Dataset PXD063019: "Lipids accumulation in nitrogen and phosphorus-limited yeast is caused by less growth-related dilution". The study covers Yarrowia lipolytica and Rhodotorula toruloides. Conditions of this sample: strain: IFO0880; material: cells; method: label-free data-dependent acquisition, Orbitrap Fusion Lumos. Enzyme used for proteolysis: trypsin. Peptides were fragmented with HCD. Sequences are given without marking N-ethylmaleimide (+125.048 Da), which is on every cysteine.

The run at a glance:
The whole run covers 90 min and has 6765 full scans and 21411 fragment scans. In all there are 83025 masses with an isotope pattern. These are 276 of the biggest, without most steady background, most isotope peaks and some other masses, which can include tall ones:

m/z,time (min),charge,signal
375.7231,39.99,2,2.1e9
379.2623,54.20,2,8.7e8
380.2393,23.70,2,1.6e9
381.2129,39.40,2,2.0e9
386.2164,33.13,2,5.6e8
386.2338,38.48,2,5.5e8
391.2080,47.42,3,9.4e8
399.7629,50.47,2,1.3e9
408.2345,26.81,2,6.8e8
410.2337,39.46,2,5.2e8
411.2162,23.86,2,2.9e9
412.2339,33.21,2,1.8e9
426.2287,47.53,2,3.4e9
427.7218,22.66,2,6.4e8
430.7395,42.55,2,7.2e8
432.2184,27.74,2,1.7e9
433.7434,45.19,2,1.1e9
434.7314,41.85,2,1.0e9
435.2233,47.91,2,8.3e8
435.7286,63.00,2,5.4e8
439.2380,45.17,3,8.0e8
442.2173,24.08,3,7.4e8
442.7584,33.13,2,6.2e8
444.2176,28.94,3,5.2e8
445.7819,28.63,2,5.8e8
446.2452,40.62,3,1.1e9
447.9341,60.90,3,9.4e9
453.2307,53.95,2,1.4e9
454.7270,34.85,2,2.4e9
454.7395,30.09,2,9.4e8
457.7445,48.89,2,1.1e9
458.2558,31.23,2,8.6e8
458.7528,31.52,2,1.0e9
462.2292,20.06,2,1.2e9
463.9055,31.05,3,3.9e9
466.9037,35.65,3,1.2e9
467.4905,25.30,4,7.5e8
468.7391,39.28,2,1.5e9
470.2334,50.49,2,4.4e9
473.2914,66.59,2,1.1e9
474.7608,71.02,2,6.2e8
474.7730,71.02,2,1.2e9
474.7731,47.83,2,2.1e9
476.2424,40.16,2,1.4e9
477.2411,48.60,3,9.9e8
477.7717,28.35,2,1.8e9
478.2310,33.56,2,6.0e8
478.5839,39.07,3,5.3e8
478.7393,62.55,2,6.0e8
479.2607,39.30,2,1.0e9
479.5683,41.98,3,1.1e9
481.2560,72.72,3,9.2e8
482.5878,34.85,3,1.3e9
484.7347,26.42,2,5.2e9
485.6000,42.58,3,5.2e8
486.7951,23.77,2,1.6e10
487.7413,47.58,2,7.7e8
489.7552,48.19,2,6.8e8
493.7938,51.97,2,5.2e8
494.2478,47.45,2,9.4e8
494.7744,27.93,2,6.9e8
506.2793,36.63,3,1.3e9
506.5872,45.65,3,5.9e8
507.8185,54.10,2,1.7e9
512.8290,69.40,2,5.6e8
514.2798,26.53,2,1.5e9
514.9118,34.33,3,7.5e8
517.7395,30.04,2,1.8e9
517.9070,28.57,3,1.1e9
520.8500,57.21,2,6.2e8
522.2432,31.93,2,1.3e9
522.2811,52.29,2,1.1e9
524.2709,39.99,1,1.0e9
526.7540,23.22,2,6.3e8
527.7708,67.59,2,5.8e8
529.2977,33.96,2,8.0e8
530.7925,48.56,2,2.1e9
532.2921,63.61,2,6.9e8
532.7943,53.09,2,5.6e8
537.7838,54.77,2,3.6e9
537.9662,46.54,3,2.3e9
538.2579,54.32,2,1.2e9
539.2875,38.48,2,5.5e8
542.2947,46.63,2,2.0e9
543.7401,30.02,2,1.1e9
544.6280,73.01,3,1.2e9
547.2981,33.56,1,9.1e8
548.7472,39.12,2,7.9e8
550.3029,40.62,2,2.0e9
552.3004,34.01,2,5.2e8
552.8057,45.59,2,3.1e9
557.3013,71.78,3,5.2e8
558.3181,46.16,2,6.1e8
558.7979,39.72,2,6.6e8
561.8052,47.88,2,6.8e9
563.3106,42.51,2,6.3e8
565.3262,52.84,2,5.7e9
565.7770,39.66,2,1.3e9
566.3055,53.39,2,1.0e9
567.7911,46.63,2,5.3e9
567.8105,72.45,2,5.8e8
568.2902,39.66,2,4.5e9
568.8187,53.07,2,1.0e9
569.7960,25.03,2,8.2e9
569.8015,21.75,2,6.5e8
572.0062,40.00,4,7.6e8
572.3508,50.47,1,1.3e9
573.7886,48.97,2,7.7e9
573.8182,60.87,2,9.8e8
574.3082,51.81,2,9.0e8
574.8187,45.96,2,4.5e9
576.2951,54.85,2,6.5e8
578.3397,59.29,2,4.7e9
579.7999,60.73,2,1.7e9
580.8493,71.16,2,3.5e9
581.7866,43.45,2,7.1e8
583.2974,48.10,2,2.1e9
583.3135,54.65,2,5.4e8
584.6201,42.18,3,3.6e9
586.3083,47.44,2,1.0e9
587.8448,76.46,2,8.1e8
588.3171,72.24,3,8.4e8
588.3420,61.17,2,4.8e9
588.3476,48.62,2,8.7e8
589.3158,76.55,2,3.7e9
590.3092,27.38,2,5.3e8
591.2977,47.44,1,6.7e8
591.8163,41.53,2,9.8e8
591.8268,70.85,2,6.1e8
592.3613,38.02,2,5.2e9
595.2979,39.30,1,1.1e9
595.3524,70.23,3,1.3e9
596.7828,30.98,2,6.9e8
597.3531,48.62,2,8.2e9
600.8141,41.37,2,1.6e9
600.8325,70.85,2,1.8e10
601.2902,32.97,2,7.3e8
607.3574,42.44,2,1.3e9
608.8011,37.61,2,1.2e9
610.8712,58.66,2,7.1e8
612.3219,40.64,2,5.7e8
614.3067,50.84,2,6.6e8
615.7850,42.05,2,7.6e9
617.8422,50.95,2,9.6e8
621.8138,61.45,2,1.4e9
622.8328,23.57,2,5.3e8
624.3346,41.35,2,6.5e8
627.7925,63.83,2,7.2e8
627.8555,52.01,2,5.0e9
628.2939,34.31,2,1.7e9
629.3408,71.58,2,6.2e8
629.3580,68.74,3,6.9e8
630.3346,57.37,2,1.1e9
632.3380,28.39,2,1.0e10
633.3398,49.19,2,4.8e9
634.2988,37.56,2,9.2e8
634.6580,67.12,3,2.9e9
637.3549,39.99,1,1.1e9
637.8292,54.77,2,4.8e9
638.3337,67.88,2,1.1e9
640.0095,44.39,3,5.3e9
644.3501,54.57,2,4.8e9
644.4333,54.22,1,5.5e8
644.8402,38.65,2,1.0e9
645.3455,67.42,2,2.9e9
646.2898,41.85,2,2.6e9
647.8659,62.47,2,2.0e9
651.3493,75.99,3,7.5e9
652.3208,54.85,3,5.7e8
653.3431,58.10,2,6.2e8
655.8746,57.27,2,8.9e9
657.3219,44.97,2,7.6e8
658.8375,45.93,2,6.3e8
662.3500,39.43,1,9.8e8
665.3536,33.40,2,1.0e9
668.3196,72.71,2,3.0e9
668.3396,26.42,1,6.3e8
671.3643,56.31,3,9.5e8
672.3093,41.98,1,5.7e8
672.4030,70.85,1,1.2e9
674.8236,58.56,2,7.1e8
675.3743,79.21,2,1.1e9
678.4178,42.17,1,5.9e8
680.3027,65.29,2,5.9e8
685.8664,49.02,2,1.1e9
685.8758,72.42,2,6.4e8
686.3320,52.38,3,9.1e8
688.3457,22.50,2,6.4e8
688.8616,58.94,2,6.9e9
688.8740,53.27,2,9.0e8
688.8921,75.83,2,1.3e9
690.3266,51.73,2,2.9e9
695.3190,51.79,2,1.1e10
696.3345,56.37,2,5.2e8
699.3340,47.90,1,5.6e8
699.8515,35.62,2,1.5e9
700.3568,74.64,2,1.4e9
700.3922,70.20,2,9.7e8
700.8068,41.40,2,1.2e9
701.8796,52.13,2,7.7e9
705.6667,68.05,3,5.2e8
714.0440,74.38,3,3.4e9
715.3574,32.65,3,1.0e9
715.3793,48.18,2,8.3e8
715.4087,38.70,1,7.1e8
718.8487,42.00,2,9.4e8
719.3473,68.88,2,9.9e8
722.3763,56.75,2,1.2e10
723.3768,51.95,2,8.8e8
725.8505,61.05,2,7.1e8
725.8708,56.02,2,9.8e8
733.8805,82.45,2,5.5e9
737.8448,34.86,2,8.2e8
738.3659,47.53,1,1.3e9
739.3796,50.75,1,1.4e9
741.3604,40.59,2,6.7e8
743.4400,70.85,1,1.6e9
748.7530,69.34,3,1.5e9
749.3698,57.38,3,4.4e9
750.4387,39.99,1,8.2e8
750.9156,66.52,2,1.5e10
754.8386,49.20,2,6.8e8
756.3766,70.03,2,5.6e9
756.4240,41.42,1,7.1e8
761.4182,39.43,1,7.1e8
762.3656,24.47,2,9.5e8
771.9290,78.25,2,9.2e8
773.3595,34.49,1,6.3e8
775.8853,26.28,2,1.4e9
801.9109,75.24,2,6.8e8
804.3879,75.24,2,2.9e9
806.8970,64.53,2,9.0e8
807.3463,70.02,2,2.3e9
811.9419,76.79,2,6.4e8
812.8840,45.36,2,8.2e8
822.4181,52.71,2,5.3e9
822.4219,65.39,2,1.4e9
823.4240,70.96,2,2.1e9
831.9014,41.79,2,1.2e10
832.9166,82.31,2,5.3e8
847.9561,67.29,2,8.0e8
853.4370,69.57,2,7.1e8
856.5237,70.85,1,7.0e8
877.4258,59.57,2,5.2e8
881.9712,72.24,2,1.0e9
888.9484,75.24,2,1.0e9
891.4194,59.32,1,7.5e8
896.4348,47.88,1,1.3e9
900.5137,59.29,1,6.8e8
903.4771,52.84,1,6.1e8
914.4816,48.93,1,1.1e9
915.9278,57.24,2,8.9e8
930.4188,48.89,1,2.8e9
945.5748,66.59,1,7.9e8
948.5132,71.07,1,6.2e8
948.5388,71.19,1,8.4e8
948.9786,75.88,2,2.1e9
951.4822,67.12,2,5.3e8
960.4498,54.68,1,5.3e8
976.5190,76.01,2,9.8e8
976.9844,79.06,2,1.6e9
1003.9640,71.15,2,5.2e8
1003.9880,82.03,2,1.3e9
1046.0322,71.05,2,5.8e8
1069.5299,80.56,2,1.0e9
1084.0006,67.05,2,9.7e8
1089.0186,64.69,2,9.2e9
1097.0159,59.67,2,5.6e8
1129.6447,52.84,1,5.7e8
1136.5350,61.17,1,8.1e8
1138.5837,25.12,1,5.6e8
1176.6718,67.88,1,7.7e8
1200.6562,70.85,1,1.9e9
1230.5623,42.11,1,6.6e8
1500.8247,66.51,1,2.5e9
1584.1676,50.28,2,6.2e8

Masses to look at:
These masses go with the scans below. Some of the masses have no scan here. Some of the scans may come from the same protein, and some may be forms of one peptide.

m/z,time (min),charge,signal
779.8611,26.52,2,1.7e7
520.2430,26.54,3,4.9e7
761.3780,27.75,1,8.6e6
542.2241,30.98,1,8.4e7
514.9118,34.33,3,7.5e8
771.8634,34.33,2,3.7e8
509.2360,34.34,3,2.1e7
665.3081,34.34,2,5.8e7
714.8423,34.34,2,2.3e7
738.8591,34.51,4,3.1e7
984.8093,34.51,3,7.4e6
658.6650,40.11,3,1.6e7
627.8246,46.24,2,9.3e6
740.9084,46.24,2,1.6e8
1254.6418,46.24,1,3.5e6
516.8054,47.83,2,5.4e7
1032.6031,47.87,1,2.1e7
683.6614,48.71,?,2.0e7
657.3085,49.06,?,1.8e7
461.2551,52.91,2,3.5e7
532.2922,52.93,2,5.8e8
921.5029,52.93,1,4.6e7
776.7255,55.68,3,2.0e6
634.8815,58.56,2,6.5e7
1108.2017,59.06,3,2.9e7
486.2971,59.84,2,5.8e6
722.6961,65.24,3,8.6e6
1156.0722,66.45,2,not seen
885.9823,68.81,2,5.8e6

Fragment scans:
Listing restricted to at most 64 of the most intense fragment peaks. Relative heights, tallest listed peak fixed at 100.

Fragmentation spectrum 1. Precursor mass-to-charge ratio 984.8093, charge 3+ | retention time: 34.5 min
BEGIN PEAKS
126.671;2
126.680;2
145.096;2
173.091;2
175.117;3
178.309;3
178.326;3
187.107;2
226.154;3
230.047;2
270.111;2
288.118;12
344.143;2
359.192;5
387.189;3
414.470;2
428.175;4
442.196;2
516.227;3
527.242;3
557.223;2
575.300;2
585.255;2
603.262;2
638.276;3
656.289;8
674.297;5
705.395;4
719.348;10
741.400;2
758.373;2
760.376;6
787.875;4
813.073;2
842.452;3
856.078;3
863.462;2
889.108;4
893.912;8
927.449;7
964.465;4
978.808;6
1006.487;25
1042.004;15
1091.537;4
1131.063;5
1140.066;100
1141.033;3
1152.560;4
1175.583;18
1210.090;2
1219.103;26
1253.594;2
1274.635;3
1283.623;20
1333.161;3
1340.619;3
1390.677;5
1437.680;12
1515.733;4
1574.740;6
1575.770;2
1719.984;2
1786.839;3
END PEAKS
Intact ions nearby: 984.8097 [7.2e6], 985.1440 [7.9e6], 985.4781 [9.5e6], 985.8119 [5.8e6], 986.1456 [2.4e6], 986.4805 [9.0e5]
Call: TADVESAPVAPKPDHPSTSTSSASTNIER (0.99)
Source protein: BY PROTMAP: gi|472584894|gb|EMS22469.1| ATP-binding cassette, subfamily B (MDR/TAP), member 1 [Rhodosporidium toruloides NP11] gi|647400971|emb|CDR46869.1| RHTO0S13e02740g1_1 [Rhodosporidium torulo... (FGENESH: predicted gene_18.8, A0A0K3CVY7)
Assigned peaks:
a2 145.096
b2 173.091
y1 175.117
PK internal 226.154
b3-18 270.111
b3 288.118
DVE internal 344.143
a4 359.192
b4 387.189
b5 516.227
b12-17(2+) 575.300
b6-18 585.255
b6 603.262
b7-18 656.289
b7 674.297
y14(2+) 719.348
b15(2+) 758.373
y15(2+) 787.875
y26(3+) 889.108
y17(2+) 893.912
y27(3+) 927.449
y9 964.465
parent-18(3+) 978.808
y19(2+) 1006.487
y20(2+) 1042.004
y21(2+) 1091.537
y22-18(2+) 1131.063
y22(2+) 1140.066
y11 1152.560
y23(2+) 1175.583
y24-18(2+) 1210.090
y24(2+) 1219.103
y12 1253.594
y25-18(2+) 1274.635
y25(2+) 1283.623
y26(2+) 1333.161
y13 1340.619
y27(2+) 1390.677
y14 1437.680
b15 1515.733
y15 1574.740
y17 1786.839

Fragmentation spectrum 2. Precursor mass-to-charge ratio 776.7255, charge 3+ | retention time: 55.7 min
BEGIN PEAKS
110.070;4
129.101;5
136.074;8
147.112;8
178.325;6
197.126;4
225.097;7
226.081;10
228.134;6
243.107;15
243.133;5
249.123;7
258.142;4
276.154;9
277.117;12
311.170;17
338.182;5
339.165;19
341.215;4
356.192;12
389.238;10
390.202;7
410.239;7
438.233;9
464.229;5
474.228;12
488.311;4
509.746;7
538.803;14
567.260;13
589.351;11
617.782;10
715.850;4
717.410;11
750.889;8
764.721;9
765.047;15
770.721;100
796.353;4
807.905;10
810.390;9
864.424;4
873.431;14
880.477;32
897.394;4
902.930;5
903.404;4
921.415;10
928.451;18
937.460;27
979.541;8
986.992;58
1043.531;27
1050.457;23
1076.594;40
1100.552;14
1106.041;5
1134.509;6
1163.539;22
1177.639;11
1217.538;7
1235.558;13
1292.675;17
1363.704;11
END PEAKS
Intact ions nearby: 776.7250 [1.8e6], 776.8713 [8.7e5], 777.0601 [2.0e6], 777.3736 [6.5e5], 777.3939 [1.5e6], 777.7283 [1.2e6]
Call: QNIVQMNHADTPVYQTVIEK (0.99)
Source protein: Eukaryotic translation initiation factor 3 subunit E (FGENESH: predicted gene_5.312, A0A0K3CI66)
Assigned peaks:
immonium H 110.070
y1-18 129.101
immonium Y 136.074
y1 147.112
PV internal 197.126
b2-18 225.097
b2-17 226.081
NI internal 228.134
b2 243.107
IE internal 243.133
y2-18 258.142
y2 276.154
b3-18 338.182
b3-17 339.165
IVQ internal 341.215
b3 356.192
y3 389.238
b4-17 438.233
b8-18(2+) 474.228
y4 488.311
b9-18(2+) 509.746
y9(2+) 538.803
b10-18(2+) 567.260
y5 589.351
b11-18(2+) 617.782
b13-18(2+) 715.850
y6 717.410
y13(2+) 750.889
parent-18(3+) 770.721
y14(2+) 807.905
b7-18 810.390
y15-18(2+) 864.424
y15(2+) 873.431
y7 880.477
y16-18(2+) 928.451
y16(2+) 937.460
y8 979.541
y17(2+) 986.992
y18(2+) 1043.531
y9 1076.594
y19(2+) 1100.552
b10-17 1134.509
y10 1177.639
b11-17 1235.558
y11 1292.675
y12 1363.704

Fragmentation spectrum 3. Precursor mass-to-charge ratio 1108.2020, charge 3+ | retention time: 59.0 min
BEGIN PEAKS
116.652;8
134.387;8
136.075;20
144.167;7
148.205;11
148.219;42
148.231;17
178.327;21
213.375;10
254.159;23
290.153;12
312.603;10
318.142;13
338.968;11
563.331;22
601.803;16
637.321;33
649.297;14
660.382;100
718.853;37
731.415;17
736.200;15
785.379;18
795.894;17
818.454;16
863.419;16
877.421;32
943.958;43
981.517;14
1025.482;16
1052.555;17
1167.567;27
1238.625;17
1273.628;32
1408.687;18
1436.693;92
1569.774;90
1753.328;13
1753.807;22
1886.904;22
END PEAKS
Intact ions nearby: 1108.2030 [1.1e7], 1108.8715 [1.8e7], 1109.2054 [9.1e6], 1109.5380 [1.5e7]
Call: RPPPPPGPEGYGAYPGYPAYADAYSAPPPPPR (0.90)
Source protein: Eukaryotic translation initiation factor 3 subunit E (FGENESH: predicted gene_5.312, A0A0K3CI66)
Assigned peaks:
immonium Y 136.075
b2 254.159
y5 563.331
b12(2+) 601.803
b13(2+) 637.321
PGYPAY internal 649.297
y6 660.382
b14(2+) 718.853
y7 731.415
y15(2+) 785.379
b16(2+) 795.894
y8 818.454
b17(2+) 877.421
y18(2+) 943.958
y9 981.517
y19(2+) 1025.482
y10 1052.555
y11 1167.567
y12 1238.625
b13 1273.628
b14 1436.693
y15 1569.774
y18 1886.904

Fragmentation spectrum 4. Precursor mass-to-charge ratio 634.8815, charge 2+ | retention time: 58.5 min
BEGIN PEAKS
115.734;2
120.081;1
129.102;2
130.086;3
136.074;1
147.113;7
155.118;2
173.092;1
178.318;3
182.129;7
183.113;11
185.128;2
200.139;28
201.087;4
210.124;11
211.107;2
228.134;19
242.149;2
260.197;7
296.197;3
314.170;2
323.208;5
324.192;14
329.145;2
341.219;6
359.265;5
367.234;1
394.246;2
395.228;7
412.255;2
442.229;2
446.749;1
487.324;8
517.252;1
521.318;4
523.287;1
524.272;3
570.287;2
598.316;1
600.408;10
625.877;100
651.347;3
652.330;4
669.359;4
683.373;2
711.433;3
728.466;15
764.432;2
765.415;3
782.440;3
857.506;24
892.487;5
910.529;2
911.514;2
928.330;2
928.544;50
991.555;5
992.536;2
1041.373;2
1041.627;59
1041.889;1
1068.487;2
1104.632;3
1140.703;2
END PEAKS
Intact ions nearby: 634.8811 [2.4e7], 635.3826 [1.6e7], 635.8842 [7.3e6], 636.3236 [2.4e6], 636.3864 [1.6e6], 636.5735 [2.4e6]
Call: QVIAEQIQVLK (0.99)
Source protein: BY PROTMAP: gi|472584894|gb|EMS22469.1| ATP-binding cassette, subfamily B (MDR/TAP), member 1 [Rhodosporidium toruloides NP11] gi|647400971|emb|CDR46869.1| RHTO0S13e02740g1_1 [Rhodosporidium torulo... (FGENESH: predicted gene_18.8, A0A0K3CVY7)
Assigned peaks:
y1-18 129.102
y1-17 130.086
y1 147.113
AE-28 internal 173.092
IA internal 185.128
a2 200.139
AE internal 201.087
b2-18 210.124
b2-17 211.107
b2 228.134
QI internal 242.149
y2 260.197
IAE internal 314.170
b3-18 323.208
b3-17 324.192
AEQ internal 329.145
b3 341.219
y3 359.265
b4-18 394.246
b4-17 395.228
b4 412.255
IAEQ internal 442.229
y4 487.324
y9(2+) 521.318
b5-18 523.287
b5-17 524.272
y5 600.408
parent-18(2+) 625.877
b6-18 651.347
b6-17 652.330
b6 669.359
y6-17 711.433
y6 728.466
b7-18 764.432
b7-17 765.415
b7 782.440
y7 857.506
b8-18 892.487
y8-18 910.529
y8-17 911.514
y8 928.544
b9-18 991.555
b9-17 992.536
y9 1041.627
b10-18 1104.632
y10 1140.703

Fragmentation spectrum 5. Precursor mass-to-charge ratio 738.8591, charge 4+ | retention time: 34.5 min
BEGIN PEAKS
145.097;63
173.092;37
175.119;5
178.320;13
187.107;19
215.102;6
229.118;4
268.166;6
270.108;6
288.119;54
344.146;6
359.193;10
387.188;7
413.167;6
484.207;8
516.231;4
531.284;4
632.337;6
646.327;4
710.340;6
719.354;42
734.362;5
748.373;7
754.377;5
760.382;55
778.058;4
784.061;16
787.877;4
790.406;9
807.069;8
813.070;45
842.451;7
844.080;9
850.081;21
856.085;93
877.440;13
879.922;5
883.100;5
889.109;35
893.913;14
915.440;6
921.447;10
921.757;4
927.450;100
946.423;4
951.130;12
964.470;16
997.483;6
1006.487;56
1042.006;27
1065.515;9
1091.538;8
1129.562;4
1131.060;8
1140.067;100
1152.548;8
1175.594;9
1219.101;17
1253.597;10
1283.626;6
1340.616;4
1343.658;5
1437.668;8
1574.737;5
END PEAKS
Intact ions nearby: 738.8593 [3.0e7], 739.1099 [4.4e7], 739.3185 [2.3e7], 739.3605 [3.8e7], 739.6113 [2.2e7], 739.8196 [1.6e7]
The same neutral mass as scan 1, at another charge and at about the same time. The peaks in common include that scan's y20(2+), y21(2+), y22(2+), y23(2+), y24(2+), y25(2+), y26(3+) and y27(3+).
Call: TADVESAPVAPKPDHPSTSTSSASTNIER (0.99)
Source protein: BY PROTMAP: gi|472584894|gb|EMS22469.1| ATP-binding cassette, subfamily B (MDR/TAP), member 1 [Rhodosporidium toruloides NP11] gi|647400971|emb|CDR46869.1| RHTO0S13e02740g1_1 [Rhodosporidium torulo... (FGENESH: predicted gene_18.8, A0A0K3CVY7)
Assigned peaks:
a2 145.097
b2 173.092
y1 175.119
DV-28 internal 187.107
DV internal 215.102
VE internal 229.118
APV internal 268.166
b3-18 270.108
b3 288.119
DVE internal 344.146
a4 359.193
b4 387.188
b5 516.231
y4 531.284
y5 632.337
y14-18(2+) 710.340
parent-18(4+) 734.362
y22(3+) 760.382
y23(3+) 784.061
y15(2+) 787.877
y7 790.406
y24(3+) 813.070
y25(3+) 856.085
y8 877.440
y26(3+) 889.109
y17(2+) 893.913
y27(3+) 927.450
y28(3+) 951.130
y9 964.470
y19-18(2+) 997.483
y19(2+) 1006.487
y20(2+) 1042.006
y10 1065.515
y21(2+) 1091.538
y22-18(2+) 1131.060
y22(2+) 1140.067
y11 1152.548
y23(2+) 1175.594
y24(2+) 1219.101
y12 1253.597
y25(2+) 1283.626
y13 1340.616
y14 1437.668
y15 1574.737

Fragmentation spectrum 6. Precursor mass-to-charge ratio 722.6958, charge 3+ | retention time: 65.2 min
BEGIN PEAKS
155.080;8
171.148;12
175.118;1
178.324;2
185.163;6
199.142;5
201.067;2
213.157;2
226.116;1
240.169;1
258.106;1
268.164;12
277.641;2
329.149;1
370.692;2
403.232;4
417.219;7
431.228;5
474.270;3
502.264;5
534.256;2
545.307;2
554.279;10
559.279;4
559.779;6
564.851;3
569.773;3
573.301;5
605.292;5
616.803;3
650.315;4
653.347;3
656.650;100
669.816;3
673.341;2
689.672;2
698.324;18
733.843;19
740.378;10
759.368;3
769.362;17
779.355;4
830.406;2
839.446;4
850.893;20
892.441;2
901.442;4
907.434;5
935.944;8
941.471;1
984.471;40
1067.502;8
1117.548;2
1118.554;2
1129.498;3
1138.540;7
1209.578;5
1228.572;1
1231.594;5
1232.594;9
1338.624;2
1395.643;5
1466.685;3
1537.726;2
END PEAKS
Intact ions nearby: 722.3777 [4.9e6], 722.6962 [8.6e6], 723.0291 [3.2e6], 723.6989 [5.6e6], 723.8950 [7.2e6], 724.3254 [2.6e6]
Call: VVPGLYAAGEAACVSVHGANR (0.99)
Source protein: Succinate dehydrogenase [ubiquinone] flavoprotein subunit, mitochondrial (AAT19DRAFT_16281, A0A2T0A2W7)
Assigned peaks:
PG internal 155.080
a2 171.148
y1 175.118
b2 199.142
AGE internal 258.106
PGL internal 268.164
y5(2+) 277.641
y7(2+) 370.692
y4 417.219
PGLY internal 431.228
PGLYA internal 502.264
y9(2+) 534.256
y5 554.279
y10(2+) 569.773
PGLYAA internal 573.301
y11(2+) 605.292
y6 653.347
y19(3+) 656.650
y12(2+) 669.816
y20(3+) 689.672
y13(2+) 698.324
y14(2+) 733.843
y7 740.378
y15(2+) 769.362
y8 839.446
y16(2+) 850.893
y17(2+) 907.434
y18(2+) 935.944
y19(2+) 984.471
y9 1067.502
y10 1138.540
y11 1209.578
y12 1338.624
y13 1395.643
y14 1466.685
y15 1537.726
Likely interfering peptide: VIGGPQIEPFSGDK [z=2] - b2 213.157, y6 650.315, y7 779.355, y8 892.441, y10 1117.548, y12 1231.594

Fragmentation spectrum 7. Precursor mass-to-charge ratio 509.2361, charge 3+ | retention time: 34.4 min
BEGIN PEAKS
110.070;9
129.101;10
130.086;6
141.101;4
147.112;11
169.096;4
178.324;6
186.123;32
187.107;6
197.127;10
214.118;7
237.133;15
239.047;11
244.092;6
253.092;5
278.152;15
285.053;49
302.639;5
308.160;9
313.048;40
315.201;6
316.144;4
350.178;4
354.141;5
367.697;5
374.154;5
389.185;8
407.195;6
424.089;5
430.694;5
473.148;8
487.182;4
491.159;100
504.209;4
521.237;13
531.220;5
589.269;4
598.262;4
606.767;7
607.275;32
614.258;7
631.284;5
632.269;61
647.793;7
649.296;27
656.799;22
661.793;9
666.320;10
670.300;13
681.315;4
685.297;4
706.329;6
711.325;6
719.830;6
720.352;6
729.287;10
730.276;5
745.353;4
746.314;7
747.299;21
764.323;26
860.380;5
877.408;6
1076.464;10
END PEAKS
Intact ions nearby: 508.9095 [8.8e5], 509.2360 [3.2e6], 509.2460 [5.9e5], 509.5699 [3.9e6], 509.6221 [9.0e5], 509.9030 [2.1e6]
Call: NVVHDTLDQ(-nh3)NEMK (0.30) or NVVHDTLDQN(-nh3)EMK (0.10) or anything else (0.60)
Source protein: Succinate dehydrogenase [ubiquinone] flavoprotein subunit, mitochondrial (AAT19DRAFT_16281, A0A2T0A2W7), if the peptide is right
Assigned peaks for the leading candidate:
immonium H 110.070
y1-18 129.101
y1-17 130.086
y1 147.112
a2 186.123
b2 214.118
VH internal 237.133
NE internal 244.092
HD internal 253.092
y2 278.152
HDT internal 354.141
y6(2+) 374.154
y3-18 389.185
y3 407.195
y7(2+) 430.694
y4-17 504.209
y4 521.237
y10-18(2+) 598.262
y5-18 614.258
y5 632.269
y11-18(2+) 647.793
b6-17 649.296
y11(2+) 656.799
b6 666.320
y12(2+) 706.329
y6-18 729.287
y6-17 730.276
y6 747.299
y7 860.380
b8-17 877.408
y9 1076.464

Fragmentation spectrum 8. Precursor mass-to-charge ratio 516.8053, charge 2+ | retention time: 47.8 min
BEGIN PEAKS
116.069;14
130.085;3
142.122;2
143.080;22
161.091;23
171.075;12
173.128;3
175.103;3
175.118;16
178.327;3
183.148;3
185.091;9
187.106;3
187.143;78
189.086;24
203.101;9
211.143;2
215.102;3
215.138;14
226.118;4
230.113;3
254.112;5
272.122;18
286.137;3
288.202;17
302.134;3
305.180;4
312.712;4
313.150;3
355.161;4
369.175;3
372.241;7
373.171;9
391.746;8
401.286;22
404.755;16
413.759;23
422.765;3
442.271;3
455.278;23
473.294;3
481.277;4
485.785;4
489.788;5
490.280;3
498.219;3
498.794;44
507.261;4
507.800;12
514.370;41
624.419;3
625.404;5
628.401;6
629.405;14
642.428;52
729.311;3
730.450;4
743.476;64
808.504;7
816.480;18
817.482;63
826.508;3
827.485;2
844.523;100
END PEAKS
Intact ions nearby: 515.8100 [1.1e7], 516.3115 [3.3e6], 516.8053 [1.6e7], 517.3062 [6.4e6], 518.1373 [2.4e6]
Call: STTTQLLLR (0.99)
Source protein: BY PROTMAP: gi|472584894|gb|EMS22469.1| ATP-binding cassette, subfamily B (MDR/TAP), member 1 [Rhodosporidium toruloides NP11] gi|647400971|emb|CDR46869.1| RHTO0S13e02740g1_1 [Rhodosporidium torulo... (FGENESH: predicted gene_18.8, A0A0K3CVY7)
Assigned peaks:
a2 161.091
b2-18 171.075
y1 175.118
TT-18 internal 185.091
b2 189.086
TT internal 203.101
TQ internal 230.113
b3-18 272.122
y2 288.202
y6(2+) 372.241
b4-18 373.171
y3 401.286
y7-18(2+) 413.759
y7(2+) 422.765
y8(2+) 473.294
parent-18(2+) 507.800
y4 514.370
y5-17 625.404
y5 642.428
y6 743.476
y7-18 826.508
y7 844.523

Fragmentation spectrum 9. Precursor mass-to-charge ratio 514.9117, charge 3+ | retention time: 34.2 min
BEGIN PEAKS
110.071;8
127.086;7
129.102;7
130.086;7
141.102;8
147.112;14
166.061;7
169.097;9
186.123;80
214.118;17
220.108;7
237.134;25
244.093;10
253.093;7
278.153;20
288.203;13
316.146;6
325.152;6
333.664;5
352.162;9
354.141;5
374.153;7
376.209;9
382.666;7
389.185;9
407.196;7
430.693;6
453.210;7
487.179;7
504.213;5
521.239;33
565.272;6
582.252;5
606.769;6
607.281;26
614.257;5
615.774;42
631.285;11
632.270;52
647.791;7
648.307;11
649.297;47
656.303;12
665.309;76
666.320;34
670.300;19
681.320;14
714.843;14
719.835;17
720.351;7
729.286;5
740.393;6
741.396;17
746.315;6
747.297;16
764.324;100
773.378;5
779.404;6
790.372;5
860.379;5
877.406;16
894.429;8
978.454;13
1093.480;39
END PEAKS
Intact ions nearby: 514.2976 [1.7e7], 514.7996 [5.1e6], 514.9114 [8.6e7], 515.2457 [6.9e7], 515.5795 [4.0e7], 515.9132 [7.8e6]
Call: NVVHDTLDQNEMK (0.99)
Source protein: Succinate dehydrogenase [ubiquinone] flavoprotein subunit, mitochondrial (AAT19DRAFT_16281, A0A2T0A2W7)
Assigned peaks:
immonium H 110.071
y1-18 129.102
y1-17 130.086
y1 147.112
a2 186.123
b2 214.118
VH internal 237.134
DQ internal 244.093
HD internal 253.093
y2 278.153
y5-18(2+) 316.146
y5(2+) 325.152
b6(2+) 333.664
VHD internal 352.162
HDT internal 354.141
y6-17(2+) 374.153
y6(2+) 382.666
y3-18 389.185
y3 407.196
y7-17(2+) 430.693
VHDT internal 453.210
DQNE internal 487.179
y4-17 504.213
y4 521.239
b5 565.272
y10-18(2+) 606.769
y10(2+) 615.774
y5-18 631.285
y5-17 632.270
b6-18 648.307
y5 649.297
y11-18(2+) 656.303
y11(2+) 665.309
b6 666.320
y12(2+) 714.843
y6-18 746.315
y6-17 747.297
y6 764.324
b7 779.404
y7-17 860.379
y7 877.406
b8 894.429
y8 978.454
y9 1093.480

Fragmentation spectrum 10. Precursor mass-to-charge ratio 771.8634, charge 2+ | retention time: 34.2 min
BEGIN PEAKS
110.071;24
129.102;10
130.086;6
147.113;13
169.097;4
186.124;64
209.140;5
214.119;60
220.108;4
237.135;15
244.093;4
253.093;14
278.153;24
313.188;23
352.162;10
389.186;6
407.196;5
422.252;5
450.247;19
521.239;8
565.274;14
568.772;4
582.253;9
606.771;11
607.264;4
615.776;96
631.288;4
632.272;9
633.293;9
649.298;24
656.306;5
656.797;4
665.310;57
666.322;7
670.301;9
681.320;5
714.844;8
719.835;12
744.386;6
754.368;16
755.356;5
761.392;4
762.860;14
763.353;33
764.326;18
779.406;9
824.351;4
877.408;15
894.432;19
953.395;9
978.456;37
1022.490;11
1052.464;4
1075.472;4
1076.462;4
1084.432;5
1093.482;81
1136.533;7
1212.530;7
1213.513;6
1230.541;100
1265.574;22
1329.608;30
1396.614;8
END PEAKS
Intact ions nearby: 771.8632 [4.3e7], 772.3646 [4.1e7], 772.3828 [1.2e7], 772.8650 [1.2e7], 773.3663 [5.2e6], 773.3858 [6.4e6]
The same neutral mass as scan 9, in a different charge state and at about the same time. Recurring here: scan 9's y5, y6, y7, y8, y9, y10(2+), y11(2+) and y12(2+).
Call: NVVHDTLDQNEMK (0.99)
Source protein: Succinate dehydrogenase [ubiquinone] flavoprotein subunit, mitochondrial (AAT19DRAFT_16281, A0A2T0A2W7)
Assigned peaks:
immonium H 110.071
y1-18 129.102
y1-17 130.086
y1 147.113
a2 186.124
VH-28 internal 209.140
b2 214.119
VH internal 237.135
DQ internal 244.093
HD internal 253.093
y2 278.153
b3 313.188
VHD internal 352.162
y3-18 389.186
y3 407.196
a4 422.252
b4 450.247
y4 521.239
b5 565.274
b10(2+) 568.772
y10-18(2+) 606.771
y10-17(2+) 607.264
y10(2+) 615.776
y5-18 631.288
y5-17 632.272
b11(2+) 633.293
y5 649.298
y11-18(2+) 656.306
y11-17(2+) 656.797
y11(2+) 665.310
b6 666.322
y12(2+) 714.844
b7-18 761.392
parent-18(2+) 762.860
parent-17(2+) 763.353
y6 764.326
b7 779.406
y7 877.408
b8 894.432
y8 978.456
b9 1022.490
y9-18 1075.472
y9-17 1076.462
y9 1093.482
b10 1136.533
y10-18 1212.530
y10-17 1213.513
y10 1230.541
b11 1265.574
y11 1329.608
b12 1396.614

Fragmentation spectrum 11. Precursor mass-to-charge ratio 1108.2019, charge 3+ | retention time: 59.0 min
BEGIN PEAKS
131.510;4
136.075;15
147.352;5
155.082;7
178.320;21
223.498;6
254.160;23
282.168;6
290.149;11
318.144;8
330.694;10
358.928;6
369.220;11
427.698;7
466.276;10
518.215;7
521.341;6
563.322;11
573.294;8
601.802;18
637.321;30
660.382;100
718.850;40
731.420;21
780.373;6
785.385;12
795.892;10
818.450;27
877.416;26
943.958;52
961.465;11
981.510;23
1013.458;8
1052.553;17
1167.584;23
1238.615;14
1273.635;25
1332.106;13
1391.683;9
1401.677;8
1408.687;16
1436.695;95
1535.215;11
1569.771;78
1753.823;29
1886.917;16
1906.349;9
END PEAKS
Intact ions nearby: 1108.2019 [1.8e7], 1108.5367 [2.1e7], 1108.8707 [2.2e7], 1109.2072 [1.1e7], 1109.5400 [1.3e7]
The same precursor as scan 3 and at about the same time. Recurring here: that scan's y9, y10, y11, y12, y15, y15(2+), y18 and y18(2+).
Call: RPPPPPGPEGYGAYPGYPAYADAYSAPPPPPR (0.98)
Source protein: Eukaryotic translation initiation factor 3 subunit E (FGENESH: predicted gene_5.312, A0A0K3CI66)
Assigned peaks:
immonium Y 136.075
PG internal 155.082
b2 254.160
y5(2+) 282.168
YPG internal 318.144
y6(2+) 330.694
y3 369.220
y4 466.276
y5 563.322
b11(2+) 573.294
b12(2+) 601.802
b13(2+) 637.321
y6 660.382
b14(2+) 718.850
y7 731.420
y15(2+) 785.385
b16(2+) 795.892
y8 818.450
b17(2+) 877.416
y18(2+) 943.958
b19(2+) 961.465
y9 981.510
y10 1052.553
y11 1167.584
y12 1238.615
b13 1273.635
b26(2+) 1332.106
y13 1401.677
b14 1436.695
y30(2+) 1535.215
y15 1569.771
b17 1753.823
y18 1886.917

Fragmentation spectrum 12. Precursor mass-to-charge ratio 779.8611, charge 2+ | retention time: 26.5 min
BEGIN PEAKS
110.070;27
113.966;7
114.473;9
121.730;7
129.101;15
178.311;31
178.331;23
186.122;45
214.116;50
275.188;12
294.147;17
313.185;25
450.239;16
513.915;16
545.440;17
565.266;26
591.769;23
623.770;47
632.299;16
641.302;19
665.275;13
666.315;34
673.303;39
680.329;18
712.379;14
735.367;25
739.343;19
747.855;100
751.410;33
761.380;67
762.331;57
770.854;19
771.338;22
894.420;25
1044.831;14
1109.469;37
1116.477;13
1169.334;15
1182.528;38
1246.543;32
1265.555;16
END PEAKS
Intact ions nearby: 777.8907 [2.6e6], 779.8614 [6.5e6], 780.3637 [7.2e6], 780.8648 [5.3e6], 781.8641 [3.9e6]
Against scan 9, the neutral mass is about 15.99 Da heavier. The peaks in common include that scan's b2, b5, b6 and b8. Moved by the same mass, divided by the ion's charge: scan 9's y2 to 294.147, y9 to 1109.469, y10(2+) to 623.770, y11(2+) to 673.303.
Call: NVVHDTLDQNEM(ox)K (0.99)
Source protein: Succinate dehydrogenase [ubiquinone] flavoprotein subunit, mitochondrial (AAT19DRAFT_16281, A0A2T0A2W7)
Assigned peaks:
immonium H 110.070
y1-18 129.101
a2 186.122
b2 214.116
y2 294.147
b3 313.185
b4 450.239
b5 565.266
y10-64(2+) 591.769
y10(2+) 623.770
y11-64(2+) 641.302
y5 665.275
b6 666.315
y11(2+) 673.303
parent-64(2+) 747.855
b7-18 761.380
parent-18(2+) 770.854
parent-17(2+) 771.338
b8 894.420
y9 1109.469
y10-64 1182.528
y10 1246.543
b11 1265.555

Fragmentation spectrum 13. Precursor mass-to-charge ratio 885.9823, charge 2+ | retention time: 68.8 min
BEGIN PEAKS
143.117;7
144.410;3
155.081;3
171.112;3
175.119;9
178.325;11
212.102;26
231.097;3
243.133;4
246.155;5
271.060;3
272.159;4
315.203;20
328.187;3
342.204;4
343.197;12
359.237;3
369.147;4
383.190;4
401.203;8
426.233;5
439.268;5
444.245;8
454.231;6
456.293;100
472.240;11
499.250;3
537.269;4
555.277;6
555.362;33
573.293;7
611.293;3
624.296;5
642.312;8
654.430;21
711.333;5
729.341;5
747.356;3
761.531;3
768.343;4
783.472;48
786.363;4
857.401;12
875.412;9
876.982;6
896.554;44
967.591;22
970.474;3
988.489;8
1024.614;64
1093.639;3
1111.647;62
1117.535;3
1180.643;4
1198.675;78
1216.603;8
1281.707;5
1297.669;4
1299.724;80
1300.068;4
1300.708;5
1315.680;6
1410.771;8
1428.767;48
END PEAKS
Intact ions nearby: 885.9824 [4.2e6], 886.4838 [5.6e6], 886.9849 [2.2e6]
Call: ATGLETSSGAIEVVPLAR (0.99)
Source protein: RHTO0S01e07008g1_1 (RHTO0S_01e07008g, A0A061AKD2)
Assigned peaks:
GL-28 internal 143.117
b2-18 155.081
GL internal 171.112
y1 175.119
b3-18 212.102
ET internal 231.097
LE internal 243.133
y2 246.155
TGL internal 272.159
a4 315.203
EVV internal 328.187
IEV internal 342.204
b4 343.197
y3 359.237
TGLE internal 401.203
y4-17 439.268
a5 444.245
b5-18 454.231
y4 456.293
b5 472.240
b6-18 555.277
y5 555.362
b6 573.293
b7-18 642.312
y6 654.430
b8-18 729.341
b8 747.356
y7 783.472
b9-18 786.363
b10-18 857.401
b10 875.412
parent-18(2+) 876.982
y8 896.554
y9 967.591
b11-18 970.474
b11 988.489
y10 1024.614
y11-18 1093.639
y11 1111.647
b12 1117.535
y12 1198.675
b13 1216.603
y13-18 1281.707
b14-18 1297.669
y13 1299.724
b14 1315.680
y14 1428.767

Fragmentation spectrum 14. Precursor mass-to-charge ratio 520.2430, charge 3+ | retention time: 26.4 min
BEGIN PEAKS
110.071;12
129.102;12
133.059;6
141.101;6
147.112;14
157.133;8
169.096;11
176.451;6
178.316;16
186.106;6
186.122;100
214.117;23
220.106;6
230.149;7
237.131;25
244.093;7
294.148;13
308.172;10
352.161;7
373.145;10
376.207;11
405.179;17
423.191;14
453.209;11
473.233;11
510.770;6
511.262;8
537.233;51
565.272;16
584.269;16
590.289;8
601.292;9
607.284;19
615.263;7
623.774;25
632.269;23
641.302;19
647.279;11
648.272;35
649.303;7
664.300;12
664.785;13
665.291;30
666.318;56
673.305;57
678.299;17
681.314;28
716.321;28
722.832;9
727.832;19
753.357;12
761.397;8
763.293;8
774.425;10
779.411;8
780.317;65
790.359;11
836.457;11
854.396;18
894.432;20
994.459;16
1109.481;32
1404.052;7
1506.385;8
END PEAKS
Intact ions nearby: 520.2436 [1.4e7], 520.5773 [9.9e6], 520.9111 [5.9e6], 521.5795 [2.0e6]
The same neutral mass as scan 12, at another charge and at about the same time. Recurring here: scan 12's b5, b6, b8, y2, y5, y9, y10(2+) and y11(2+).
Call: NVVHDTLDQNEM(ox)K (0.99)
Source protein: Succinate dehydrogenase [ubiquinone] flavoprotein subunit, mitochondrial (AAT19DRAFT_16281, A0A2T0A2W7)
Assigned peaks:
immonium H 110.071
y1-18 129.102
y1 147.112
a2 186.122
b2 214.117
y2-64 230.149
DQ internal 244.093
y2 294.148
VHD internal 352.161
y3-18 405.179
y3 423.191
VHDT internal 453.209
y4-64 473.233
y4 537.233
b5 565.272
y5-64 601.292
y10-17(2+) 615.263
y10(2+) 623.774
y11-64(2+) 641.302
y5-18 647.279
y5-17 648.272
b6-17 649.303
y11-18(2+) 664.300
y11-17(2+) 664.785
y5 665.291
b6 666.318
y11(2+) 673.305
y6-64 716.321
y12(2+) 722.832
b7-18 761.397
y6-17 763.293
b7 779.411
y6 780.317
b8 894.432
y8 994.459
y9 1109.481

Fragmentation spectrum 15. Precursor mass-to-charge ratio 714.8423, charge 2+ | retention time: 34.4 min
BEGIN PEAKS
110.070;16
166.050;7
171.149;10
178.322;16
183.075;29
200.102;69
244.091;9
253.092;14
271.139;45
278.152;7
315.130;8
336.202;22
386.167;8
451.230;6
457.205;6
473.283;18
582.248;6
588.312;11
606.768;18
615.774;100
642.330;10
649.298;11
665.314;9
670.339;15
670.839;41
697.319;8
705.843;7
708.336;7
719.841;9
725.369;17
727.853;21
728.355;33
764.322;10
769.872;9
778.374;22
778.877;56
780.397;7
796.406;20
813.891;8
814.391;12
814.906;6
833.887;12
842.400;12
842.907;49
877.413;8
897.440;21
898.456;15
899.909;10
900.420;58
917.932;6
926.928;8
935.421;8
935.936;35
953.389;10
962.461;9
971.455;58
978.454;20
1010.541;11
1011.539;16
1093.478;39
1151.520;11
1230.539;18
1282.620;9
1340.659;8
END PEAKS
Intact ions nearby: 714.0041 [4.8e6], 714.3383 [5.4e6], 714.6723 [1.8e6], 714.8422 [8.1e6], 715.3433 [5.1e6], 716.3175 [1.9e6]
Relative to scan 10, this peptide measures about 114.04 Da lighter. The two peak together, so the shorter may have broken off the longer in the ion source. The peaks in common include that scan's y5, y6, y7, y8, y9, y10, y10(2+) and y11(2+). Moved by the same mass: scan 10's b4 to 336.202 (b3 here), b5 to 451.230 (b4 here), b8 to 780.397 (b7 here), b11 to 1151.520 (b10 here).
Call: VVHDTLDQNEMK (0.99)
Source protein: Succinate dehydrogenase [ubiquinone] flavoprotein subunit, mitochondrial (AAT19DRAFT_16281, A0A2T0A2W7)
Assigned peaks:
immonium H 110.070
a2 171.149
y2 278.152
b3 336.202
b4 451.230
y10-18(2+) 606.768
y10(2+) 615.774
y5 649.298
y11(2+) 665.314
parent-18(2+) 705.843
y6 764.322
b7 780.397
y7 877.413
y8 978.454
y9 1093.478
b10 1151.520
y10 1230.539

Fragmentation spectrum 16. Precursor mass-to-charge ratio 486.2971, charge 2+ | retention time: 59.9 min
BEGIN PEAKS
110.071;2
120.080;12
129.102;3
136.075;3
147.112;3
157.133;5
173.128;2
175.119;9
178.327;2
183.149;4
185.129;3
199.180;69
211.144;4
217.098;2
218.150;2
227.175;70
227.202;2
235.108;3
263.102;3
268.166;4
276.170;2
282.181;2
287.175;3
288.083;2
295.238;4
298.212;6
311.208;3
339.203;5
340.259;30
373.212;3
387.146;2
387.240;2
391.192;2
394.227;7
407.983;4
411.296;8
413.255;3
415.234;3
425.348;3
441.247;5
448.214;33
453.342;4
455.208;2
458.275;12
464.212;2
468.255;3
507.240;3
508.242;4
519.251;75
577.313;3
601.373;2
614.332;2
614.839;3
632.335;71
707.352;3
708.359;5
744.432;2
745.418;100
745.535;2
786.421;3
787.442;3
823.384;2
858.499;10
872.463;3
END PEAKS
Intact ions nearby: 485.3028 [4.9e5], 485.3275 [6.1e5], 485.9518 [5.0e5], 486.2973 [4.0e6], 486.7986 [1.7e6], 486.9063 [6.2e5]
Call: LLILAGTDR (0.50) or LLLLAGTDR (0.50)
Source protein: Protein phosphatase methylesterase 1 (PPE1, Q6CGE1, Yarrowia lipolytica)
Assigned peaks for the leading candidate:
LA-28 internal 157.133
y1 175.119
LA internal 185.129
a2 199.180
b2 227.175
ILA internal 298.212
b3 340.259
y7(2+) 373.212
y3 391.192
LILA internal 411.296
a4 425.348
y4 448.214
b4 453.342
y5 519.251
y6 632.335
y7 745.418
y8 858.499

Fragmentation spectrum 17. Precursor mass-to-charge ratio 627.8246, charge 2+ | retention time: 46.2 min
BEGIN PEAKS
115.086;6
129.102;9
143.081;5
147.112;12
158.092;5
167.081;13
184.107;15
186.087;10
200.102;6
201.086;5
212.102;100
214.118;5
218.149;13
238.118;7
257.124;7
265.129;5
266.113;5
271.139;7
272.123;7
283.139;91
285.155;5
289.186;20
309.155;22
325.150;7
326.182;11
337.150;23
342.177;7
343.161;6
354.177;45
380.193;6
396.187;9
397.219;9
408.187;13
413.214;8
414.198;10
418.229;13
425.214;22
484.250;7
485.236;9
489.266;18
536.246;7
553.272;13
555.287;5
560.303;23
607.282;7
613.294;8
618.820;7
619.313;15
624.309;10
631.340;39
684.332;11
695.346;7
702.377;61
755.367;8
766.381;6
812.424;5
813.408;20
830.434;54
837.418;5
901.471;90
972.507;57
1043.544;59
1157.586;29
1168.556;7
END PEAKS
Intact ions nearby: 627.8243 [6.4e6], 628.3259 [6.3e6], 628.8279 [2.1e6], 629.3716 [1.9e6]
Call: PNAAAQAAAAEAAK (0.99)
Source protein: Eukaryotic translation initiation factor 3 subunit E (FGENESH: predicted gene_5.312, A0A0K3CI66)
Assigned peaks:
AA-28 internal 115.086
y1-18 129.102
AA internal 143.081
y1 147.112
NA-28 internal 158.092
a2 184.107
NA internal 186.087
AQ internal 200.102
AE internal 201.086
b2 212.102
AAA internal 214.118
y2 218.149
NAA internal 257.124
b3-18 265.129
b3-17 266.113
AAQ internal 271.139
AAE internal 272.123
b3 283.139
AAAA internal 285.155
y3 289.186
a4 326.182
b4-17 337.150
AAAQ internal 342.177
AAAE internal 343.161
b4 354.177
a5 397.219
b5-17 408.187
y4 418.229
b5 425.214
y5 489.266
b6-17 536.246
b6 553.272
y6 560.303
b7-17 607.282
parent-18(2+) 618.820
parent-17(2+) 619.313
b7 624.309
y7 631.340
b8 695.346
y8 702.377
b9 766.381
y9-18 812.424
y9-17 813.408
y9 830.434
b10 837.418
y10 901.471
y11 972.507
y12 1043.544
y13 1157.586

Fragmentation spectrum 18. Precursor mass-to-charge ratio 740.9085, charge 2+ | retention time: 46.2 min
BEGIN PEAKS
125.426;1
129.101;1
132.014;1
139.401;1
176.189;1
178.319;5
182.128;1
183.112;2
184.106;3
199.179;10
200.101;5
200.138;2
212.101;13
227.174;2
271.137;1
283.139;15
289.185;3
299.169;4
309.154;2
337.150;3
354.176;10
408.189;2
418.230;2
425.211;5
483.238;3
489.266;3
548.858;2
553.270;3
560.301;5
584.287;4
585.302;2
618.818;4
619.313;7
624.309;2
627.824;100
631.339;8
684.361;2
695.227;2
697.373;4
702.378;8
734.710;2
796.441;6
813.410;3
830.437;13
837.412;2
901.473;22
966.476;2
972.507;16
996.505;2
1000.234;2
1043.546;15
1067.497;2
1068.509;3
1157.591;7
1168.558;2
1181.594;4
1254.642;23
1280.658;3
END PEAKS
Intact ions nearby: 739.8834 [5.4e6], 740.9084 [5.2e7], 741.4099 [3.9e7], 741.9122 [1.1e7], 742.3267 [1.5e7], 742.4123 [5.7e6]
Compared with scan 17, the neutral mass is about 226.17 Da heavier. The two peak together, so the shorter may have broken off the longer in the ion source. Recurring here: that scan's y6, y7, y8, y9, y10, y11, y12 and y13.
Call: IIPNAAAQAAAAEAAK (0.99)
Source protein: Eukaryotic translation initiation factor 3 subunit E (FGENESH: predicted gene_5.312, A0A0K3CI66)
Assigned peaks:
y1-18 129.101
PN-28 internal 184.106
a2 199.179
AQ internal 200.101
y2-18 200.138
PN internal 212.101
b2 227.174
PNA internal 283.139
y3 289.185
PNAA internal 354.176
y4 418.230
PNAAA internal 425.211
y5 489.266
PNAAAQ internal 553.270
y6 560.301
y14-18(2+) 618.818
y14-17(2+) 619.313
y14(2+) 627.824
y7 631.339
y15(2+) 684.361
y8 702.378
y9-17 813.410
y9 830.437
y10 901.473
y11 972.507
y12 1043.546
y13 1157.591
y14 1254.642

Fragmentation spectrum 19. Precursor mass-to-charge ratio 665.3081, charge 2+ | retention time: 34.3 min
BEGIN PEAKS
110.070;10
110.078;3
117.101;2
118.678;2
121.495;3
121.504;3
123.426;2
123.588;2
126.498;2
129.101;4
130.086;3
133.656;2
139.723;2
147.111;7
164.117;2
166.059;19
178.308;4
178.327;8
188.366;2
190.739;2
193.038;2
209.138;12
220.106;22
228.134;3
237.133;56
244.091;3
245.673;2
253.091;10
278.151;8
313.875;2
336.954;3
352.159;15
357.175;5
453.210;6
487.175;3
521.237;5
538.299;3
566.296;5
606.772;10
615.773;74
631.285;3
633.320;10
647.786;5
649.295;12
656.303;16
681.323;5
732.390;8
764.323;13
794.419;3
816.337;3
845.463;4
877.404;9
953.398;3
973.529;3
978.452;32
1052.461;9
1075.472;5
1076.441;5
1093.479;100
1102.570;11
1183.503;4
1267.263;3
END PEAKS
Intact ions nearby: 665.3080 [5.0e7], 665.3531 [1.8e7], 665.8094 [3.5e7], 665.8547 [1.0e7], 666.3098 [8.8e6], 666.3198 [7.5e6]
Relative to scan 15, the neutral mass is about 99.07 Da lighter. The two peak together, so the shorter may have broken off the longer in the ion source. Recurring here: scan 15's y2, y5, y6, y7, y8, y9 and y10(2+). Shifted by that mass: that scan's b3 to 237.133 (b2 here), b4 to 352.159 (b3 here), b7 to 681.323 (b6 here), b10 to 1052.461 (b9 here).
Call: VHDTLDQNEMK (0.99)
Source protein: Succinate dehydrogenase [ubiquinone] flavoprotein subunit, mitochondrial (AAT19DRAFT_16281, A0A2T0A2W7)
Assigned peaks:
immonium H 110.070
y1-18 129.101
y1-17 130.086
y1 147.111
a2 209.138
b2 237.133
DQ internal 244.091
HD internal 253.091
y2 278.151
b3 352.159
LDQ internal 357.175
b4 453.210
DQNE internal 487.175
y4 521.237
a5 538.299
b5 566.296
y10-18(2+) 606.772
y10(2+) 615.773
y5-18 631.285
y5 649.295
parent-18(2+) 656.303
b6 681.323
y6 764.323
y7 877.404
y8 978.452
b9 1052.461
y9-18 1075.472
y9-17 1076.441
y9 1093.479
b10 1183.503

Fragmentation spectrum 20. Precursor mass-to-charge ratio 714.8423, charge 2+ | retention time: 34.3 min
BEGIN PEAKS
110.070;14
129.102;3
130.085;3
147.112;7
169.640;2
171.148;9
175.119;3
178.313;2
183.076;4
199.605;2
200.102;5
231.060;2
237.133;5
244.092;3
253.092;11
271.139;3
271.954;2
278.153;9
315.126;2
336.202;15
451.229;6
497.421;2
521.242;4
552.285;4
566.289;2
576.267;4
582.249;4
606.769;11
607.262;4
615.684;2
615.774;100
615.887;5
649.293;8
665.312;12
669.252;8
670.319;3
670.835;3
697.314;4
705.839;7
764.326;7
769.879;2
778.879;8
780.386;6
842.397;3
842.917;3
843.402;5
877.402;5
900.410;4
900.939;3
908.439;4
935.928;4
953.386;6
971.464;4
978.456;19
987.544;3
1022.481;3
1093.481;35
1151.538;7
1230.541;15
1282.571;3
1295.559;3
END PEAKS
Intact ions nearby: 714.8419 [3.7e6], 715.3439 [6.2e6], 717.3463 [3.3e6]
The same precursor as scan 15 and at about the same time. Shared peaks include that scan's y5, y6, y7, y8, y9, y10, y10(2+) and y11(2+).
Call: VVHDTLDQNEMK (0.99)
Source protein: Succinate dehydrogenase [ubiquinone] flavoprotein subunit, mitochondrial (AAT19DRAFT_16281, A0A2T0A2W7)
Assigned peaks:
immonium H 110.070
y1-18 129.102
y1-17 130.085
y1 147.112
a2 171.148
VH internal 237.133
DQ internal 244.092
HD internal 253.092
y2 278.153
b3 336.202
b4 451.229
y4 521.242
b5 552.285
b10(2+) 576.267
y10-18(2+) 606.769
y10-17(2+) 607.262
y10(2+) 615.774
y5 649.293
y11(2+) 665.312
parent-18(2+) 705.839
y6 764.326
b7 780.386
y7 877.402
b8 908.439
y8 978.456
b9 1022.481
y9 1093.481
b10 1151.538
y10 1230.541
b11 1282.571

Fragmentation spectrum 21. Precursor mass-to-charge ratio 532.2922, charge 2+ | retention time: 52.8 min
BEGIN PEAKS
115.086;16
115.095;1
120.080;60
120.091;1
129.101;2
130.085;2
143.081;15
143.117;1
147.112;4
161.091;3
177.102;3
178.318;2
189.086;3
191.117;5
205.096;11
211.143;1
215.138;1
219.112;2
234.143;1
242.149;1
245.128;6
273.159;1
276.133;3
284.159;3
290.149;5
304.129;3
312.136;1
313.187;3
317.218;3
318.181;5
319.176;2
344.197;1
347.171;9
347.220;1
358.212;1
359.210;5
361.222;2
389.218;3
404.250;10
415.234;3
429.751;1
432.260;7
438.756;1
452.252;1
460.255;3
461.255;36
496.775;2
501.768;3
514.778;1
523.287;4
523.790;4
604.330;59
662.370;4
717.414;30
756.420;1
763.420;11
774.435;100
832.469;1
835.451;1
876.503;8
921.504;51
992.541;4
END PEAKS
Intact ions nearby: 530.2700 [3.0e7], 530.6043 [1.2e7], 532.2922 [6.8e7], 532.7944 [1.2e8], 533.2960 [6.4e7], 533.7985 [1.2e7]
Call: AAFGLAESGLK (0.99)
Source protein: Succinate dehydrogenase [ubiquinone] flavoprotein subunit, mitochondrial (AAT19DRAFT_16281, A0A2T0A2W7)
Assigned peaks:
a2 115.086
immonium F 120.080
y1-18 129.101
y1-17 130.085
b2 143.081
y1 147.112
FG-28 internal 177.102
AF-28 internal 191.117
FG internal 205.096
AF internal 219.112
GLA internal 242.149
AFG internal 276.133
b3 290.149
y3 317.218
FGL internal 318.181
a4 319.176
b4 347.171
y7(2+) 359.210
AFGL internal 389.218
y4 404.250
a5 432.260
y9-18(2+) 452.252
b5 460.255
y9(2+) 461.255
y10(2+) 496.775
parent-18(2+) 523.287
parent-18(2+)+i 523.790
y6 604.330
y7 717.414
y8-18 756.420
y8 774.435
y9 921.504
y10 992.541

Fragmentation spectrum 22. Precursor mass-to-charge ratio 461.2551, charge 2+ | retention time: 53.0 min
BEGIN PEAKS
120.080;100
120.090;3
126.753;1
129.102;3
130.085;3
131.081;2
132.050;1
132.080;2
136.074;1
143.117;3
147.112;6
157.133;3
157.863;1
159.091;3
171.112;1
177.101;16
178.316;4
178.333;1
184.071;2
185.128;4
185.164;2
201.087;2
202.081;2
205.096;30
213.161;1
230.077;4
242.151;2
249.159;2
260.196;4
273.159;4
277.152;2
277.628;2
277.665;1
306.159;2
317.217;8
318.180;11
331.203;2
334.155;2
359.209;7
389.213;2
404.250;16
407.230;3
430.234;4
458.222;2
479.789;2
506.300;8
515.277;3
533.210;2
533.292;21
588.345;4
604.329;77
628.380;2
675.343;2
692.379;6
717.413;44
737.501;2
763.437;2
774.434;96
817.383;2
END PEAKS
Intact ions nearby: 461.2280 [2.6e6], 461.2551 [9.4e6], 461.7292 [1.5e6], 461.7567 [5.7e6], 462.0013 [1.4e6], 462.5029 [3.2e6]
Compared with scan 21, this peptide measures about 142.07 Da lighter. The two peak together, so the shorter may have broken off the longer in the ion source. The peaks in common include scan 21's y1, y3, y4, y6, y7, y7(2+) and y8. Shifted by that mass: scan 21's b4 to 205.096 (b2 here), b5 to 318.180 (b3 here).
Call: FGLAESGLK (0.99)
Source protein: Succinate dehydrogenase [ubiquinone] flavoprotein subunit, mitochondrial (AAT19DRAFT_16281, A0A2T0A2W7)
Assigned peaks:
immonium F 120.080
y1-18 129.102
y1-17 130.085
GL-28 internal 143.117
y1 147.112
LA-28 internal 157.133
GL internal 171.112
a2 177.101
LA internal 185.128
AE internal 201.087
b2 205.096
GLA internal 242.151
y2 260.196
y3 317.217
b3 318.180
y7(2+) 359.209
b4 389.213
y4 404.250
y5-18 515.277
y5 533.292
y6 604.329
y7 717.413
y8 774.434

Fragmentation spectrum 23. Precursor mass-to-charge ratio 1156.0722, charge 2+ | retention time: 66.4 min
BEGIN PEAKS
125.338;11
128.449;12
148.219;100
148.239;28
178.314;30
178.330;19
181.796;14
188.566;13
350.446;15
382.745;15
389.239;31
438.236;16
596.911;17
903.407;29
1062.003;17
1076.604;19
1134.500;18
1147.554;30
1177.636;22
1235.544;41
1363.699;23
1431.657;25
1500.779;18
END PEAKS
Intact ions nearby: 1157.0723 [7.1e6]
Against scan 2, this peptide measures about 17.02 Da lighter. Recurring here: that scan's y3, y9, y10 and y12.
Call: (pyro)-QNIVQMNHADTPVYQTVIEK (0.90)
Source protein: Eukaryotic translation initiation factor 3 subunit E (FGENESH: predicted gene_5.312, A0A0K3CI66)
Assigned peaks:
y3 389.239
b4 438.236
b16-18(2+) 903.407
y9 1076.604
b10 1134.500
parent-17(2+) 1147.554
y10 1177.636
b11 1235.544
y12 1363.699
b13 1431.657
y13 1500.779

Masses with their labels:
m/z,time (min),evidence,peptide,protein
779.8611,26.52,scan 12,NVVHDTLDQNEM(ox)K,"Succinate dehydrogenase [ubiquinone] flavoprotein subunit, mitochondrial (A0A2T0A2W7)"
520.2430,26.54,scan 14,NVVHDTLDQNEM(ox)K,"Succinate dehydrogenase [ubiquinone] flavoprotein subunit, mitochondrial (A0A2T0A2W7)"
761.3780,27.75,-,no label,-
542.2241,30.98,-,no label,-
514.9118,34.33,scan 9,NVVHDTLDQNEMK,"Succinate dehydrogenase [ubiquinone] flavoprotein subunit, mitochondrial (A0A2T0A2W7)"
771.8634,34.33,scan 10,NVVHDTLDQNEMK,"Succinate dehydrogenase [ubiquinone] flavoprotein subunit, mitochondrial (A0A2T0A2W7)"
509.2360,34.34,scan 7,NVVHDTLDQ(-nh3)NEMK (only a guess),"Succinate dehydrogenase [ubiquinone] flavoprotein subunit, mitochondrial (A0A2T0A2W7), if the peptide is right"
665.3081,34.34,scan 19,VHDTLDQNEMK,"Succinate dehydrogenase [ubiquinone] flavoprotein subunit, mitochondrial (A0A2T0A2W7)"
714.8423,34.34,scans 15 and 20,VVHDTLDQNEMK,"Succinate dehydrogenase [ubiquinone] flavoprotein subunit, mitochondrial (A0A2T0A2W7)"
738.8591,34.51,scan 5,TADVESAPVAPKPDHPSTSTSSASTNIER,"BY PROTMAP: gi|472584894|gb|EMS22469.1| ATP-binding cassette, subfamily B (MDR/TAP), member 1 [Rhodosporidium toruloides NP11] gi|647400971|emb|CDR46869.1| RHTO0S13e02740g1_1 [Rhodosporidium torulo... (A0A0K3CVY7)"
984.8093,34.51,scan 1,TADVESAPVAPKPDHPSTSTSSASTNIER,"BY PROTMAP: gi|472584894|gb|EMS22469.1| ATP-binding cassette, subfamily B (MDR/TAP), member 1 [Rhodosporidium toruloides NP11] gi|647400971|emb|CDR46869.1| RHTO0S13e02740g1_1 [Rhodosporidium torulo... (A0A0K3CVY7)"
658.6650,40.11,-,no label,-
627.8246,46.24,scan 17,PNAAAQAAAAEAAK,Eukaryotic translation initiation factor 3 subunit E (A0A0K3CI66)
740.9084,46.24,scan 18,IIPNAAAQAAAAEAAK,Eukaryotic translation initiation factor 3 subunit E (A0A0K3CI66)
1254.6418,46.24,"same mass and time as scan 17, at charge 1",PNAAAQAAAAEAAK,Eukaryotic translation initiation factor 3 subunit E (A0A0K3CI66)
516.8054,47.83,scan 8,STTTQLLLR,"BY PROTMAP: gi|472584894|gb|EMS22469.1| ATP-binding cassette, subfamily B (MDR/TAP), member 1 [Rhodosporidium toruloides NP11] gi|647400971|emb|CDR46869.1| RHTO0S13e02740g1_1 [Rhodosporidium torulo... (A0A0K3CVY7)"
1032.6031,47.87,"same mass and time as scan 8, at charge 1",STTTQLLLR,"BY PROTMAP: gi|472584894|gb|EMS22469.1| ATP-binding cassette, subfamily B (MDR/TAP), member 1 [Rhodosporidium toruloides NP11] gi|647400971|emb|CDR46869.1| RHTO0S13e02740g1_1 [Rhodosporidium torulo... (A0A0K3CVY7)"
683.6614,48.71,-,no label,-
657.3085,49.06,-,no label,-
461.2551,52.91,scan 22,FGLAESGLK,"Succinate dehydrogenase [ubiquinone] flavoprotein subunit, mitochondrial (A0A2T0A2W7)"
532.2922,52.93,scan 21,AAFGLAESGLK,"Succinate dehydrogenase [ubiquinone] flavoprotein subunit, mitochondrial (A0A2T0A2W7)"
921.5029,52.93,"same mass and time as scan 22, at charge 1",FGLAESGLK,"Succinate dehydrogenase [ubiquinone] flavoprotein subunit, mitochondrial (A0A2T0A2W7)"
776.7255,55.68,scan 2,QNIVQMNHADTPVYQTVIEK,Eukaryotic translation initiation factor 3 subunit E (A0A0K3CI66)
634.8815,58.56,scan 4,QVIAEQIQVLK,"BY PROTMAP: gi|472584894|gb|EMS22469.1| ATP-binding cassette, subfamily B (MDR/TAP), member 1 [Rhodosporidium toruloides NP11] gi|647400971|emb|CDR46869.1| RHTO0S13e02740g1_1 [Rhodosporidium torulo... (A0A0K3CVY7)"
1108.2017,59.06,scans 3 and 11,RPPPPPGPEGYGAYPGYPAYADAYSAPPPPPR,Eukaryotic translation initiation factor 3 subunit E (A0A0K3CI66)
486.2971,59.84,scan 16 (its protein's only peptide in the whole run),LLILAGTDR (I or L uncertain),PPE1 (rests on one peptide)
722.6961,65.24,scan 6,VVPGLYAAGEAACVSVHGANR,"Succinate dehydrogenase [ubiquinone] flavoprotein subunit, mitochondrial (A0A2T0A2W7)"
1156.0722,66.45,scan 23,(pyro)-QNIVQMNHADTPVYQTVIEK,Eukaryotic translation initiation factor 3 subunit E (A0A0K3CI66)
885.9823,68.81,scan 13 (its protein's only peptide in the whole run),ATGLETSSGAIEVVPLAR,RHTO0S01e07008g1_1 (A0A061AKD2) (rests on one peptide)

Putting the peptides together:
- Scans 1, 4, 5 and 8: 3 peptides of BY PROTMAP: gi|472584894|gb|EMS22469.1| ATP-binding cassette, subfamily B (MDR/TAP), member 1 [Rhodosporidium toruloides NP11] gi|647400971|emb|CDR46869.1| RHTO0S13e02740g1_1 [Rhodosporidium torulo... (FGENESH: predicted gene_18.8, A0A0K3CVY7). These scans cover residues 65-93, 185-195 and 1277-1285 of its 1482 residues.
- Scans 2, 3, 11, 17, 18 and 23: 4 peptides of Eukaryotic translation initiation factor 3 subunit E (FGENESH: predicted gene_5.312, A0A0K3CI66). These scans cover residues 126-157, 284-299 and 1206-1225 of its 1306 residues.
- Scans 6, 9, 10, 12, 14, 15, 19, 20, 21 and 22: 6 peptides of Succinate dehydrogenase [ubiquinone] flavoprotein subunit, mitochondrial (AAT19DRAFT_16281, A0A2T0A2W7). These scans cover residues 65-75, 421-441 and 616-628 of its 717 residues. Scan 7 may belong here too.